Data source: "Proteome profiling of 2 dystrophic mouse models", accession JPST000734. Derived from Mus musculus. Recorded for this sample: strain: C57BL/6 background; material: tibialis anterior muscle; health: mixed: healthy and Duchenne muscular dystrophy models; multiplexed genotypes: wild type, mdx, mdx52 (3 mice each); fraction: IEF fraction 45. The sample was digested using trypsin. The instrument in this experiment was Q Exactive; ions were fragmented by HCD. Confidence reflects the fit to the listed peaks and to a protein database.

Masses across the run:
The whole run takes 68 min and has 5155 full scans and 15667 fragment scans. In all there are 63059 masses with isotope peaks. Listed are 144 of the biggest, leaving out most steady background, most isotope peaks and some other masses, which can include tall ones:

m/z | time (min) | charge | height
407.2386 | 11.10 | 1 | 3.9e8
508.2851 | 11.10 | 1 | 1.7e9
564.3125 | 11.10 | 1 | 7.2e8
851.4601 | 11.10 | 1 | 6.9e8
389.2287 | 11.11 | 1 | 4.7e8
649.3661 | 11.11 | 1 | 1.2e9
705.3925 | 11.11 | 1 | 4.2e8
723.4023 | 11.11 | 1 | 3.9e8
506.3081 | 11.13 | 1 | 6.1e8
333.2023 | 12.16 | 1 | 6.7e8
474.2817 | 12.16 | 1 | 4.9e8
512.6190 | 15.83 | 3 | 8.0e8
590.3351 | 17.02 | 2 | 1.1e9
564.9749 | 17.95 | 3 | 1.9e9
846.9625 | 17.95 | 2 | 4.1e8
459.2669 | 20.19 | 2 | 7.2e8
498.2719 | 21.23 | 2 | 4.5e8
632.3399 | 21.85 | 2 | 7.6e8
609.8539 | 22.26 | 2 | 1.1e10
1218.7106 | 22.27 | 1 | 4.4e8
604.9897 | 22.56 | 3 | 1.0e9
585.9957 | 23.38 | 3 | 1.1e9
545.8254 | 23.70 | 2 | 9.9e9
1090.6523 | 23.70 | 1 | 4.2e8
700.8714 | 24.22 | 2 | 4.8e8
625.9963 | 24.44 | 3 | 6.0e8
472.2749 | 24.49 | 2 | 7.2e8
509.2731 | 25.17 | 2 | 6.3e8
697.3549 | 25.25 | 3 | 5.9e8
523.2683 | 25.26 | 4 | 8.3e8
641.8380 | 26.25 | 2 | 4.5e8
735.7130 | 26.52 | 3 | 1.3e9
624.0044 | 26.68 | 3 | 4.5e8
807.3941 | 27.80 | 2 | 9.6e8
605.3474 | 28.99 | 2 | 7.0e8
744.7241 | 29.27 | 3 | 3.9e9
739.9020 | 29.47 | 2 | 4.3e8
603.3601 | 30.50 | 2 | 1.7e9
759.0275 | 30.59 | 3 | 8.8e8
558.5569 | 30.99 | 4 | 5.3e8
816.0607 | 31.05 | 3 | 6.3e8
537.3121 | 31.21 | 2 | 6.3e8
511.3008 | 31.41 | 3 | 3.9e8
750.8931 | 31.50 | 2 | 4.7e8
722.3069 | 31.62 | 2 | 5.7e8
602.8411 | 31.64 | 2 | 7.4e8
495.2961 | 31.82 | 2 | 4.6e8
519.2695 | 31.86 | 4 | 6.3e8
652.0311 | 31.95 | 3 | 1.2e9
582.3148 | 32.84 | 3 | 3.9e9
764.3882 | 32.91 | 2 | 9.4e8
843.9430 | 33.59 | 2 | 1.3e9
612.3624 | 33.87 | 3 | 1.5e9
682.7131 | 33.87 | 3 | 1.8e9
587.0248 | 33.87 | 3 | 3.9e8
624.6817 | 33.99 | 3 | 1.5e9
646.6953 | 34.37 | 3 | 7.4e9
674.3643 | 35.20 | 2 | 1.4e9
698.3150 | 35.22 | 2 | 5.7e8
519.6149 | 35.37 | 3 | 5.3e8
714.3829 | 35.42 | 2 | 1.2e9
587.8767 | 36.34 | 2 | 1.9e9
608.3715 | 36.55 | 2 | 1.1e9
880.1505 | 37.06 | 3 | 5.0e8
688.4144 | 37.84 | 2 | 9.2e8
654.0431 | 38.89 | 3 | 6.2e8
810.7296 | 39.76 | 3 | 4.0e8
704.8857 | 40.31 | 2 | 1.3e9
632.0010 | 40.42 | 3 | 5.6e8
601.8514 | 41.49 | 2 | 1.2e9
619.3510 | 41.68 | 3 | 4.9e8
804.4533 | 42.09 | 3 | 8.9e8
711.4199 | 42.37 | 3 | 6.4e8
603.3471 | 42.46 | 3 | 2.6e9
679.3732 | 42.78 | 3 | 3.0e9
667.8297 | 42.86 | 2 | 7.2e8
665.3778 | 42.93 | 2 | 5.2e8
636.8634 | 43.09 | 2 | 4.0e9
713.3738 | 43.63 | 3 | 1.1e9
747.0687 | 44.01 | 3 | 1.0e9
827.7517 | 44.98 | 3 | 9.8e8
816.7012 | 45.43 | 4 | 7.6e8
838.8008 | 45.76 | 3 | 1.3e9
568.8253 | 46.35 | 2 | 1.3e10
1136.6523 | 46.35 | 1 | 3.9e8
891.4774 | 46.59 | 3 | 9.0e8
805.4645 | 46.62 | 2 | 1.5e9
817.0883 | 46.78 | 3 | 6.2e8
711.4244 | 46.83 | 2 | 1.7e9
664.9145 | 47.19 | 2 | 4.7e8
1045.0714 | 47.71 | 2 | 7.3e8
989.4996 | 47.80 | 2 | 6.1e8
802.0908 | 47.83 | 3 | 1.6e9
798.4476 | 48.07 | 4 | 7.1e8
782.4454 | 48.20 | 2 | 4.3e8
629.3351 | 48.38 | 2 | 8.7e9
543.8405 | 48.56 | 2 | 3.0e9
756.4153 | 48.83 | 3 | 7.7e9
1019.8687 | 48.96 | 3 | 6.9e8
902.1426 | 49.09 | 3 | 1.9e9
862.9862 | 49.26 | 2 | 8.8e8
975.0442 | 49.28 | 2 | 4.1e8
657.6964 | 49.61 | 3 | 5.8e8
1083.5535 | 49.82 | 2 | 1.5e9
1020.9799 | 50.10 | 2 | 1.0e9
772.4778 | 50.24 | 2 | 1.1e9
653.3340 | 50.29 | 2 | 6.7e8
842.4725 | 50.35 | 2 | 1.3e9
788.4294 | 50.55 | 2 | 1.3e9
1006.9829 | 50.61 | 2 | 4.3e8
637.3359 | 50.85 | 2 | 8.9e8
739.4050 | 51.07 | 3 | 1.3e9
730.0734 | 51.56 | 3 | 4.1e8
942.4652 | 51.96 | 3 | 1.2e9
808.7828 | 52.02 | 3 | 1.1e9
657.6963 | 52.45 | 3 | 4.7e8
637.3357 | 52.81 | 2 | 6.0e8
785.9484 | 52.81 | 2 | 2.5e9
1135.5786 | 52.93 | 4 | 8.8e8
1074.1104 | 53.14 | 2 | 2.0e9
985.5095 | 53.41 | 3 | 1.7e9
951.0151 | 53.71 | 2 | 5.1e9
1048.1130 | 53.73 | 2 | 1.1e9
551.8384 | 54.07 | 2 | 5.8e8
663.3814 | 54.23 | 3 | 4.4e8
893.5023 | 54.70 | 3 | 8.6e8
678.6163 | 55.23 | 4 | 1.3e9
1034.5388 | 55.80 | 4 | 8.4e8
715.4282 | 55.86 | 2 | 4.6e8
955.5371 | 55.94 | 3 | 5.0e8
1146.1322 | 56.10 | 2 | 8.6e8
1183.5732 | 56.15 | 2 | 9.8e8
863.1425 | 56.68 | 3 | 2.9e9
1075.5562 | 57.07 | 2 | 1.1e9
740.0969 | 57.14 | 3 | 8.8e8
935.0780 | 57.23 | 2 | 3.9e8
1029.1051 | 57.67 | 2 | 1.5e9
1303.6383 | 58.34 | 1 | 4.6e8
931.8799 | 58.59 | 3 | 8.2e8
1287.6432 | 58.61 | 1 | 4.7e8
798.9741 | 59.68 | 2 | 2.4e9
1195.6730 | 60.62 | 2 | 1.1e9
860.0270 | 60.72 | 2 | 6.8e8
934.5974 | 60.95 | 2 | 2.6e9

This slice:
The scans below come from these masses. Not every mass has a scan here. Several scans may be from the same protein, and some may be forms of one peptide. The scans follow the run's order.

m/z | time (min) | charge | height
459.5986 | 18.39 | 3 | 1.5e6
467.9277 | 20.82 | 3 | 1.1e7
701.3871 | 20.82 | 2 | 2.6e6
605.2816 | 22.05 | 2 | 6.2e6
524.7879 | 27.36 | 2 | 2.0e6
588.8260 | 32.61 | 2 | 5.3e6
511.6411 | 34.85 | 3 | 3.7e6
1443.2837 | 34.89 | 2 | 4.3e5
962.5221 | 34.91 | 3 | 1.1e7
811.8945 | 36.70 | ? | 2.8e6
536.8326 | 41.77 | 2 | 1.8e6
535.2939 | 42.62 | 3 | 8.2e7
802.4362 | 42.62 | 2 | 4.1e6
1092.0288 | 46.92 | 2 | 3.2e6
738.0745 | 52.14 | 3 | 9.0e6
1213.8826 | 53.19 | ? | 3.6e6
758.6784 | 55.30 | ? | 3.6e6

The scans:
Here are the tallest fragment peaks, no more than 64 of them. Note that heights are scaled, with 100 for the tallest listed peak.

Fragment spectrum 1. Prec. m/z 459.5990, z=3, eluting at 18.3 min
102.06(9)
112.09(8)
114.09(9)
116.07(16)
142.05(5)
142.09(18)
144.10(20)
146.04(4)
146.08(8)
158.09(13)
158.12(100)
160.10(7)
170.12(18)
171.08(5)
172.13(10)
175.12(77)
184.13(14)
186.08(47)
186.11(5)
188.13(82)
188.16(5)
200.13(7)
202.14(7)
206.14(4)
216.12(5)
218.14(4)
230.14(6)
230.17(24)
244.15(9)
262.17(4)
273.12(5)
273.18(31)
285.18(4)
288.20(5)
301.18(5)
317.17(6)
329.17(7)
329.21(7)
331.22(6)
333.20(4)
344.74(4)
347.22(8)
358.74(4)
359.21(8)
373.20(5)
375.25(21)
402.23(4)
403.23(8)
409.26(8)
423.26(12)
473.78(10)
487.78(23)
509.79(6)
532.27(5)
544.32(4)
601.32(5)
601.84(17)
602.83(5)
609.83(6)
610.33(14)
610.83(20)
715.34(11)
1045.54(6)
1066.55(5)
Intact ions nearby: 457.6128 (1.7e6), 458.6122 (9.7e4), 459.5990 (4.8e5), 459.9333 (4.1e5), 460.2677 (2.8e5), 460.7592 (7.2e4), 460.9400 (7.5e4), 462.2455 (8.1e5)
Interpreted peaks: 175.12 y1 | 403.23 y3 | 532.27 y4 | 509.79 y6^2+ | 359.21 b1 | 358.74 b2^2+ | 423.26 b3^2+ | 487.78 b4^2+ | 544.32 b5^2+ | 601.84 b6^2+ | 158.09 y1-17 | 273.12 y2-17 | 331.22 a1 | 102.06 immonium E | 112.09 immonium R-17 | 230.17 cleaved tag
Possible sequences:
* (tmt)-EK(tmt)EEIDR, fair
* (tmt)-EK(tmt)EELDR, speculative
Protein: RalA-binding protein 1 (Ralbp1, Q62172) (or a close relative)

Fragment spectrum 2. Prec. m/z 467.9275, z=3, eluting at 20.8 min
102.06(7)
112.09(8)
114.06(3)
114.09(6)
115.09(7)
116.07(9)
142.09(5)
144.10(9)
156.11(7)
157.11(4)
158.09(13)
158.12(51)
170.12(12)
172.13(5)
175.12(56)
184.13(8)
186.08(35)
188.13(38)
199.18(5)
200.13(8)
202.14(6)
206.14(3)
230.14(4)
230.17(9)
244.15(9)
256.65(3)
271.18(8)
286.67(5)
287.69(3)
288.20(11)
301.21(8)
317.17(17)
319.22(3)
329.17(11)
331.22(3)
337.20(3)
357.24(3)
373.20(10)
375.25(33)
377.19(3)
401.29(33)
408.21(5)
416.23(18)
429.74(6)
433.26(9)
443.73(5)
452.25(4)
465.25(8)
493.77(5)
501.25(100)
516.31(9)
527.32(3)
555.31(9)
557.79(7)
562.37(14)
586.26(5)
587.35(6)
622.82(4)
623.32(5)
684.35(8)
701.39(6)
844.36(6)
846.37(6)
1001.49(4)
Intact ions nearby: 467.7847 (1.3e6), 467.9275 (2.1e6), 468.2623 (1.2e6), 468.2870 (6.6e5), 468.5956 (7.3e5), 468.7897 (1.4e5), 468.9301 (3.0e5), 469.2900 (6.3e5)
Interpreted peaks: 175.12 y1 | 288.20 y2 | 401.29 y3 | 516.31 y4 | 587.35 y5 | 701.39 y6 | 493.77 y8^2+ | 301.21 b1 | 416.23 b2 | 286.67 b3^2+ | 408.21 b5^2+ | 443.73 b6^2+ | 1001.49 b7 | 501.25 b7^2+ | 557.79 b8^2+ | 157.11 y1-18 | 158.09 y1-17 | 271.18 y2-17 | 555.31 b3-17 | 684.35 b4-17 | 102.06 immonium E | 112.09 immonium R-17 | 230.17 cleaved tag
Possible sequences:
* (tmt)-ADRENADIIR, firm
Protein: ATPase family AAA domain-containing protein 3A (Atad3a, Q925I1)

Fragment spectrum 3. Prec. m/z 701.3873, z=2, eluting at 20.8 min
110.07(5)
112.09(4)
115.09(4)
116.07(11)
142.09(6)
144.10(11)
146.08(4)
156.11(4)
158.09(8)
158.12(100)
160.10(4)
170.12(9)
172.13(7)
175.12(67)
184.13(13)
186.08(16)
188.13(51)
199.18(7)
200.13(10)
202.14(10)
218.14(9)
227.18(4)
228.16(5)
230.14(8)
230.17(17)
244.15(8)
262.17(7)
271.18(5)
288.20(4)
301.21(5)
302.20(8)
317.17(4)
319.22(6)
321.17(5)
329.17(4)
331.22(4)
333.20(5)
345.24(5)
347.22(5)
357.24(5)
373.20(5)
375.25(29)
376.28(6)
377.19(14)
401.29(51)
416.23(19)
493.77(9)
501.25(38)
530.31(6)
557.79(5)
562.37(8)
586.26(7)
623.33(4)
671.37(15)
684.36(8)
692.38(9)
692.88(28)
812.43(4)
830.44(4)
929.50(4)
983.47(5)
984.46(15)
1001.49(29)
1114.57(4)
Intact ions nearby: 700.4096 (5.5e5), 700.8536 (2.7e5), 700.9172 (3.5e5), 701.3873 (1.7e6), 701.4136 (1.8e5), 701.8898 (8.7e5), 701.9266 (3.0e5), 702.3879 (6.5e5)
Same neutral mass as scan 2, in a different charge state and at about the same time. The peaks in common include that scan's b2, b7, b7^2+, b8^2+, y1, y2, y3 and y8^2+.
Interpreted peaks: 175.12 y1 | 288.20 y2 | 401.29 y3 | 830.44 y7 | 493.77 y8^2+ | 301.21 b1 | 416.23 b2 | 1001.49 b7 | 501.25 b7^2+ | 1114.57 b8 | 557.79 b8^2+ | 158.09 y1-17 | 271.18 y2-17 | 812.43 y7-18 | 983.47 b7-18 | 984.46 b7-17 | 692.38 p-18^2+ | 692.88 p-17^2+ | 112.09 immonium R-17 | 230.17 cleaved tag
Possible sequences:
* (tmt)-ADRENADIIR, firm
Protein: ATPase family AAA domain-containing protein 3A (Atad3a, Q925I1)

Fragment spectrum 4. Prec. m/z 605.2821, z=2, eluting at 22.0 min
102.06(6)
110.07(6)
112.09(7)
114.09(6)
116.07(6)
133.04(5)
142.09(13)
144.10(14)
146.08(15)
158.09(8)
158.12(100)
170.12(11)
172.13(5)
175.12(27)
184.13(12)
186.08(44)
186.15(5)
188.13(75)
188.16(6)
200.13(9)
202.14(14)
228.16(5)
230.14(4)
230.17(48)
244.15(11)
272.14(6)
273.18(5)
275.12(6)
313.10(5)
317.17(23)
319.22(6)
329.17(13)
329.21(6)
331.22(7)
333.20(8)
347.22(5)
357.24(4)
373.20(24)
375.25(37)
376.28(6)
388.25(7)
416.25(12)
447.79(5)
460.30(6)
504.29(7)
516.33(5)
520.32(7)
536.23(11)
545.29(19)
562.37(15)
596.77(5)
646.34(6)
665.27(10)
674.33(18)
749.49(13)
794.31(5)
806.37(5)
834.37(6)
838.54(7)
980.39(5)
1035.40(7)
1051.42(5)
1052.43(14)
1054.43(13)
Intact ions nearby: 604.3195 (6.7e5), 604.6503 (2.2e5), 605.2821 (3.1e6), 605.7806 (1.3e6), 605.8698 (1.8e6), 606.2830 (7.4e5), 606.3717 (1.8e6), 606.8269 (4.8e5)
Interpreted peaks: 175.12 y1 | 536.23 y4 | 665.27 y5 | 794.31 y6 | 416.25 b1 | 545.29 b2 | 674.33 b3 | 834.37 b4 | 158.09 y1-17 | 272.14 y2-17 | 388.25 a1 | 646.34 a3 | 806.37 a4 | 596.77 p-17^2+ | 102.06 immonium E | 112.09 immonium R-17 | 133.04 immonium C(cam) | 230.17 cleaved tag
Possible sequences:
* (tmt)-WEEC(cam)SNR, firm
Protein: Starch-binding domain-containing protein 1 (Stbd1, Q8C7E7)

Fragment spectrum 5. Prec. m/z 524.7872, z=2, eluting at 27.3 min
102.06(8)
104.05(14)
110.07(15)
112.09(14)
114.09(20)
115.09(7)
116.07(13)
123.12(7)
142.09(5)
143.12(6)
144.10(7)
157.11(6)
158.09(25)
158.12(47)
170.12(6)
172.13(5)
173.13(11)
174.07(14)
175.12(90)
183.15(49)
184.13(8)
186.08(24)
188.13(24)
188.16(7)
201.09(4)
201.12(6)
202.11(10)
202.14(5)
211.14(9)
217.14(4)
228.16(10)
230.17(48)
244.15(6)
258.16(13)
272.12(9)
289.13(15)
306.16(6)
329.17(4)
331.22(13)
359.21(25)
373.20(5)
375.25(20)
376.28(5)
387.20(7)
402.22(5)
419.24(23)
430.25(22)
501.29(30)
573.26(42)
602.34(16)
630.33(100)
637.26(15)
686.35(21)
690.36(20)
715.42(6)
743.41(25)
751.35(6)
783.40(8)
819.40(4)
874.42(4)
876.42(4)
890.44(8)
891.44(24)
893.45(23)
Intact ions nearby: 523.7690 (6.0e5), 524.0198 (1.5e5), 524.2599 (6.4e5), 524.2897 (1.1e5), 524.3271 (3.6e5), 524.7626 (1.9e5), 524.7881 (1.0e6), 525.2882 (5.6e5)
Interpreted peaks: 175.12 y1 | 306.16 y2 | 419.24 y3 | 690.36 y6 | 359.21 b1 | 430.25 b2 | 501.29 b3 | 630.33 b4 | 743.41 b5 | 157.11 y1-18 | 158.09 y1-17 | 289.13 y2-17 | 402.22 y3-17 | 331.22 a1 | 602.34 a4 | 715.42 a5 | 272.12 int. AAE | 102.06 immonium E | 104.05 immonium M | 112.09 immonium R-17 | 230.17 cleaved tag
Possible sequences:
* (tmt)-EAAEIMR, firm
Protein: MAP kinase-activated protein kinase 3 (Mapkapk3, Q3UMW7)

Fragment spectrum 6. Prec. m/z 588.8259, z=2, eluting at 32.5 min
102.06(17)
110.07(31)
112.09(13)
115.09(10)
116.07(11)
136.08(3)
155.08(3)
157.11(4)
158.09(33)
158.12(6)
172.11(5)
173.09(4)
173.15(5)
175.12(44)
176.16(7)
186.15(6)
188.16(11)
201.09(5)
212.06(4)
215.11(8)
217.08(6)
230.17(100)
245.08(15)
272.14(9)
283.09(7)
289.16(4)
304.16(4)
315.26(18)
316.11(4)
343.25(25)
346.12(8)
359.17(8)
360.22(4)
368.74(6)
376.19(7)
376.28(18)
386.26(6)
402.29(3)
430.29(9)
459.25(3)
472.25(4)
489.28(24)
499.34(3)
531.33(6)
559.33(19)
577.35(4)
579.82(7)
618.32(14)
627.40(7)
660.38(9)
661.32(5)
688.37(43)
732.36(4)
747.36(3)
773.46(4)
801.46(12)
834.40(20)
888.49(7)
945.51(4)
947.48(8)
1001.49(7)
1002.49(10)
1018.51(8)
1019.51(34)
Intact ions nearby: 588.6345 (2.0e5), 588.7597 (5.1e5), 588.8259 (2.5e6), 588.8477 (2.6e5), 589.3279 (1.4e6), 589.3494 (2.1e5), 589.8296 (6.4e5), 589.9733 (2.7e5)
Interpreted peaks: 175.12 y1 | 289.16 y3 | 376.19 y4 | 489.28 y5 | 618.32 y6 | 747.36 y7 | 834.40 y8 | 343.25 b1 | 430.29 b2 | 559.33 b3 | 688.37 b4 | 801.46 b5 | 888.49 b6 | 945.51 b7 | 157.11 y1-18 | 158.09 y1-17 | 215.11 y2-17 | 272.14 y3-17 | 359.17 y4-17 | 472.25 y5-17 | 315.26 a1 | 402.29 a2 | 531.33 a3 | 660.38 a4 | 773.46 a5 | 579.82 p-18^2+ | 217.08 int. SE | 346.12 int. SEE | 102.06 immonium E | 112.09 immonium R-17 | 230.17 cleaved tag
Possible sequences:
* (tmt)-LSEELSGGR, firm
Protein: Actin-related protein 3 (Actr3, Q99JY9)

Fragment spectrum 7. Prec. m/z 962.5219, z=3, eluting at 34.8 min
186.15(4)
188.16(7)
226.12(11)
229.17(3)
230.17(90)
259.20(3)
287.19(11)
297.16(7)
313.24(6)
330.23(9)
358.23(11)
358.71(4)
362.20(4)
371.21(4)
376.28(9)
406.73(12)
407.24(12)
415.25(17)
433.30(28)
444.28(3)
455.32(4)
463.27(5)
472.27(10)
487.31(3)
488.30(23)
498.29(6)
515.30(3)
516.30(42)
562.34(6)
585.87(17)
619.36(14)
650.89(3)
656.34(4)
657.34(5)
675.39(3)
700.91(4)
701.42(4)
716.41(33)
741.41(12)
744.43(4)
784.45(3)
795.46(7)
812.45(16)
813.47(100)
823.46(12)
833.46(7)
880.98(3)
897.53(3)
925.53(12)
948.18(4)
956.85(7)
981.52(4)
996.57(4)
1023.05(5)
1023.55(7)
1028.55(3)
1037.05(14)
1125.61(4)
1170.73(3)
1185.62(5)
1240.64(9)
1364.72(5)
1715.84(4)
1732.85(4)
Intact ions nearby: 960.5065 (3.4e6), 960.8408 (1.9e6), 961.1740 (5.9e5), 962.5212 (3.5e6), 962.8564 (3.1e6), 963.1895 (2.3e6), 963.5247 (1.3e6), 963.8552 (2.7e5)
Interpreted peaks: 376.28 y1 | 433.30 y2 | 562.34 y3 | 619.36 y4 | 716.41 y5 | 358.71 y5^2+ | 813.47 y6 | 407.24 y6^2+ | 1170.73 y7 | 585.87 y7^2+ | 700.91 y9^2+ | 744.43 y10^2+ | 823.46 y12^2+ | 880.98 y13^2+ | 1185.62 y19^2+ | 287.19 b1 | 358.23 b2 | 415.25 b3 | 516.30 b4 | 741.41 b6 | 812.45 b7 | 925.53 b8 | 996.57 b9 | 1125.61 b10 | 1240.64 b11 | 1715.84 b16 | 1037.05 b17^2+ | 795.46 y6-18 | 498.29 b4-18 | 259.20 a1 | 330.23 a2 | 488.30 a4 | 784.45 a7 | 897.53 a8 | 956.85 p-17^3+ | 226.12 int. PQ | 297.16 int. PQA | 455.32 int. K(tmt)P | 487.31 int. EK(tmt) | 675.39 int. STEK(tmt) | 230.17 cleaved tag | 701.42 y9^2+ M+1
Possible sequences:
* (tmt)-GAGTPQALAEDSASTEK(tmt)PPGEGK(tmt), firm
Protein: Heat shock protein beta-3 (Hspb3, Q9QZ57)

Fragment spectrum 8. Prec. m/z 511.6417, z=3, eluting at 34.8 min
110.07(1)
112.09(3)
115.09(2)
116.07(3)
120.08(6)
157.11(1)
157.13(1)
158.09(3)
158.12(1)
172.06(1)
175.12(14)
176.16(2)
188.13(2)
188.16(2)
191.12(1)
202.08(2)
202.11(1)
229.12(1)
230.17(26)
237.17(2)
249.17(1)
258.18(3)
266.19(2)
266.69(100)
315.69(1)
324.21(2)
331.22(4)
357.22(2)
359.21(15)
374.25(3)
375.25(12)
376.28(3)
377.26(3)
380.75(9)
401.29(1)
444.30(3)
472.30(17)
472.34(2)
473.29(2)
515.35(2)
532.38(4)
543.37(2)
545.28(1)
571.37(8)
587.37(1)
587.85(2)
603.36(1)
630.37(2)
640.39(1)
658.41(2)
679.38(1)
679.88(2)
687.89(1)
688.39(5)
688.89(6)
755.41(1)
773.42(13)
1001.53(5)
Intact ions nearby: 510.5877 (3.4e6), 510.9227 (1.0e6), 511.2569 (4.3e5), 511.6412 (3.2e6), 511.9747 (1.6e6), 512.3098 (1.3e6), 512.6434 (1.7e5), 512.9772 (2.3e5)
Interpreted peaks: 175.12 y1 | 532.38 y2 | 266.69 y2^2+ | 324.21 y3^2+ | 380.75 y4^2+ | 587.85 y8^2+ | 359.21 b1 | 472.30 b2 | 571.37 b3 | 773.42 b5 | 1001.53 b7 | 157.11 y1-18 | 158.09 y1-17 | 515.35 y2-17 | 258.18 y2-17^2+ | 630.37 y3-17 | 315.69 y3-17^2+ | 640.39 b4-18 | 755.41 b5-18 | 331.22 a1 | 444.30 a2 | 543.37 a3 | 229.12 int. DL | 112.09 immonium R-17 | 230.17 cleaved tag
Possible sequences:
* (tmt)-ELVSDLDK(tmt)R, firm
Protein: Serine (or cysteine) peptidase inhibitor, clade A, member 3N (Serpina3n, G3X8T9)

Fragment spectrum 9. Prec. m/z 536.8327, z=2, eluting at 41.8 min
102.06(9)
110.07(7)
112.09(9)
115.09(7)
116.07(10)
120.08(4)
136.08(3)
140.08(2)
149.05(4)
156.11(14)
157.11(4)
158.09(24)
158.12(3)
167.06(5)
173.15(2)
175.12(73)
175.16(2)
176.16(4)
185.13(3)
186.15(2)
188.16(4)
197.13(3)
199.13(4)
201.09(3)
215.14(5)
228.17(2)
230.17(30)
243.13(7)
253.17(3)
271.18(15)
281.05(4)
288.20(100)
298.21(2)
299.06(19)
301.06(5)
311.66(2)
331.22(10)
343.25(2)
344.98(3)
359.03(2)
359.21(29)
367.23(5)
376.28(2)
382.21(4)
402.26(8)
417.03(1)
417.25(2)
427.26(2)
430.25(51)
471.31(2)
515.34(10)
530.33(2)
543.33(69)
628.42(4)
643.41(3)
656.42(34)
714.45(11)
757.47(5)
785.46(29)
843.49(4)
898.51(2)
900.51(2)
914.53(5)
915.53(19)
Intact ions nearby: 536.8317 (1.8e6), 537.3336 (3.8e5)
Interpreted peaks: 175.12 y1 | 288.20 y2 | 417.25 y3 | 530.33 y4 | 643.41 y5 | 714.45 y6 | 359.21 b1 | 430.25 b2 | 543.33 b3 | 656.42 b4 | 785.46 b5 | 157.11 y1-18 | 158.09 y1-17 | 271.18 y2-17 | 331.22 a1 | 402.26 a2 | 515.34 a3 | 628.42 a4 | 757.47 a5 | 185.13 int. AI | 215.14 int. IE-28 | 243.13 int. IE | 298.21 int. AII | 427.26 int. AIIE | 102.06 immonium E | 112.09 immonium R-17 | 230.17 cleaved tag
Possible sequences:
* (tmt)-EAIIELR, firm
Protein: RalA-binding protein 1 (Ralbp1, Q62172)

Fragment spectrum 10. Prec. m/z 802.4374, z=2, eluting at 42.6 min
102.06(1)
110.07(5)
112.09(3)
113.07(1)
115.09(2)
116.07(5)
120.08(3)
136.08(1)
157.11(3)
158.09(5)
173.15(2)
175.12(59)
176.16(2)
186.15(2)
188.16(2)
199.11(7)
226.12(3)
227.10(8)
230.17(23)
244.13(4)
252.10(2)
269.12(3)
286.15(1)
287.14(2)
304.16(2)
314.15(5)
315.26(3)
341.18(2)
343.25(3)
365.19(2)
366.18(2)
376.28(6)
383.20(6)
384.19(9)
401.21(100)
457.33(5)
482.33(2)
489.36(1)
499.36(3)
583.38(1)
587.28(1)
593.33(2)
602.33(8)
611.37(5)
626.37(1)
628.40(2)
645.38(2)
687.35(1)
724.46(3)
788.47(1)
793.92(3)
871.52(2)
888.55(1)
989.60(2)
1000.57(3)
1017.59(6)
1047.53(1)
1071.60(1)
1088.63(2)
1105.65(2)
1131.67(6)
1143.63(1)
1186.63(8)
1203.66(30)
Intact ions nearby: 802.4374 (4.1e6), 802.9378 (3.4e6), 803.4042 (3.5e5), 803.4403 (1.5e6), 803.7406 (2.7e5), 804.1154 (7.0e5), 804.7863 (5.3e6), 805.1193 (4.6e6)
Interpreted peaks: 175.12 y1 | 304.16 y2 | 401.21 y3 | 587.28 y5 | 343.25 b1 | 499.36 b2 | 628.40 b3 | 888.55 b5 | 1017.59 b6 | 1088.63 b7 | 1203.66 b8 | 602.33 b8^2+ | 157.11 y1-18 | 158.09 y1-17 | 286.15 y2-18 | 287.14 y2-17 | 383.20 y3-18 | 384.19 y3-17 | 482.33 b2-17 | 611.37 b3-17 | 724.46 b4-17 | 871.52 b5-17 | 1000.57 b6-17 | 1071.60 b7-17 | 1186.63 b8-17 | 593.33 b8-18^2+ | 315.26 a1 | 989.60 a6 | 793.92 p-17^2+ | 199.11 int. PE-28 | 227.10 int. PE | 102.06 immonium E | 112.09 immonium R-17 | 120.08 immonium F | 230.17 cleaved tag
Possible sequences:
* (tmt)-LRELFEADPER, firm
Protein: Glucose-6-phosphate isomerase (Gpi, P06745)

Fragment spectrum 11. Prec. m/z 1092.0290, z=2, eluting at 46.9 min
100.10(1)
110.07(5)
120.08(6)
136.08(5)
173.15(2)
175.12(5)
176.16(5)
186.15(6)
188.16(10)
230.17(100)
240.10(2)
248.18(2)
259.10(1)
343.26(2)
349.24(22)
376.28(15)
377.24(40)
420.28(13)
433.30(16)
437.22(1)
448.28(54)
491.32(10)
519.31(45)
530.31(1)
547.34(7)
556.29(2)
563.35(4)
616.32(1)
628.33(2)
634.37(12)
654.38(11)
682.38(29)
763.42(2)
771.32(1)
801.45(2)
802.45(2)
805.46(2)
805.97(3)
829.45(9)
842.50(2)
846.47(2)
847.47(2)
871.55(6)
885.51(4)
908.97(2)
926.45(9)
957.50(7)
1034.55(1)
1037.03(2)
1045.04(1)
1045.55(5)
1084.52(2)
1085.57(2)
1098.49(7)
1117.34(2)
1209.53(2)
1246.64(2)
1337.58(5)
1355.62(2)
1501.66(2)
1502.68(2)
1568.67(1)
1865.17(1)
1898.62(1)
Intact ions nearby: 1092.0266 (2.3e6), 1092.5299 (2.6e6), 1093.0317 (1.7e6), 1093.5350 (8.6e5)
Interpreted peaks: 376.28 y1 | 433.30 y2 | 547.34 y3 | 634.37 y4 | 763.42 y5 | 926.45 y6 | 1098.49 y8 | 377.24 b1 | 448.28 b2 | 519.31 b3 | 682.38 b4 | 829.45 b5 | 957.50 b6 | 1085.57 b7 | 530.31 y3-17 | 1209.53 y9-17 | 1337.58 y10-17 | 349.24 a1 | 420.28 a2 | 491.32 a3 | 654.38 a4 | 801.45 a5 | 259.10 int. SNG | 120.08 immonium F | 136.08 immonium Y | 230.17 cleaved tag
Possible sequences:
* (tmt)-FAAYFQQGDM(diox)ESNGK(tmt), good
Protein: Glucose-6-phosphate isomerase (Gpi, P06745)

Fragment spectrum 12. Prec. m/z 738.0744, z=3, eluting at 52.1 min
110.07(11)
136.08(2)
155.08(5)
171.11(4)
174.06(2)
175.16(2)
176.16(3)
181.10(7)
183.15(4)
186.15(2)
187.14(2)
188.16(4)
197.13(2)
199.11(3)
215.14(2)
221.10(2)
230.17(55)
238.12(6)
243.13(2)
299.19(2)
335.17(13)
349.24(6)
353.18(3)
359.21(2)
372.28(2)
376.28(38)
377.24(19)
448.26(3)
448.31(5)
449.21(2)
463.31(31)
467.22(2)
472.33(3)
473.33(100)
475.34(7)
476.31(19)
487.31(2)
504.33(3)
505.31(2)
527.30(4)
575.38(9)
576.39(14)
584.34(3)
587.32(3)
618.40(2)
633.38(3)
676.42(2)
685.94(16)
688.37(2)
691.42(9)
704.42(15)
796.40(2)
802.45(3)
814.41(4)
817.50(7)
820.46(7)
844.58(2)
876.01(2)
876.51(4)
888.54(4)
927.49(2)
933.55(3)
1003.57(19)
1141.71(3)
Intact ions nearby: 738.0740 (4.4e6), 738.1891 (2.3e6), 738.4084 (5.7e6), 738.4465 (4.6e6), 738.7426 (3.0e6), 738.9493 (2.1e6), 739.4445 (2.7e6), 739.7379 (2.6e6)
Interpreted peaks: 376.28 y1 | 463.31 y2 | 576.39 y3 | 691.42 y4 | 820.46 y5 | 933.55 y6 | 467.22 b4 | 814.41 b7 | 927.49 b8 | 802.45 y5-18 | 449.21 b4-18 | 796.40 b7-18 | 353.18 int. PGPT | 110.07 immonium H | 136.08 immonium Y | 230.17 cleaved tag
Possible sequences:
* LDHTLYALPGPTIEDLSK(tmt), firm
Protein: Heat shock protein beta-3 (Hspb3, Q9QZ57)

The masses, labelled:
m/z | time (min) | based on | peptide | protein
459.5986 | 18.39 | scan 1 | (tmt)-EK(tmt)EEIDR (I or L uncertain) | Ralbp1 (or a close relative)
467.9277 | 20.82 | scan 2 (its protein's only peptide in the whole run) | (tmt)-ADRENADIIR | Atad3a (rests on one peptide)
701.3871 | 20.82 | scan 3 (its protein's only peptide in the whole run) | (tmt)-ADRENADIIR | Atad3a (rests on one peptide)
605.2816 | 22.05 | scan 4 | (tmt)-WEEC(cam)SNR | Stbd1
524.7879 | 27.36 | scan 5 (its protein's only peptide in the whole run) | (tmt)-EAAEIMR | Mapkapk3 (rests on one peptide)
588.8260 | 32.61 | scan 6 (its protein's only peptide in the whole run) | (tmt)-LSEELSGGR | Actr3 (rests on one peptide)
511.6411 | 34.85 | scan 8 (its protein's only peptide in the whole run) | (tmt)-ELVSDLDK(tmt)R | Serpina3n (rests on one peptide)
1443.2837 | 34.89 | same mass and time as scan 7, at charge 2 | (tmt)-GAGTPQALAEDSASTEK(tmt)PPGEGK(tmt) | Hspb3
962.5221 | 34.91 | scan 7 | (tmt)-GAGTPQALAEDSASTEK(tmt)PPGEGK(tmt) | Hspb3
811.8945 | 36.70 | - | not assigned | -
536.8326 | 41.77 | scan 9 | (tmt)-EAIIELR | Ralbp1
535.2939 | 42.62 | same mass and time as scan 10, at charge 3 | (tmt)-LRELFEADPER | Gpi
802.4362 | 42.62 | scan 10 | (tmt)-LRELFEADPER | Gpi
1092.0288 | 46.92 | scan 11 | (tmt)-FAAYFQQGDM(diox)ESNGK(tmt) | Gpi
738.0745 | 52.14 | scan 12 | LDHTLYALPGPTIEDLSK(tmt) | Hspb3
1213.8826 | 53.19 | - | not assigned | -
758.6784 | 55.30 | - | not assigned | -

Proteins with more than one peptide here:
- Scans 1 and 9: 2 peptides of RalA-binding protein 1 (Ralbp1, Q62172). These scans cover residues 510-516 and 582-588 of its 648 residues. 1 of the peptides could also come from a close relative.
- Scans 7 and 12: 2 peptides of Heat shock protein beta-3 (Hspb3, Q9QZ57). These scans cover residues 30-47 and 50-72 of its 154 residues.
- Scans 10 and 11: 2 peptides of Glucose-6-phosphate isomerase (Gpi, P06745). These scans cover residues 26-36 and 348-362 of its 558 residues.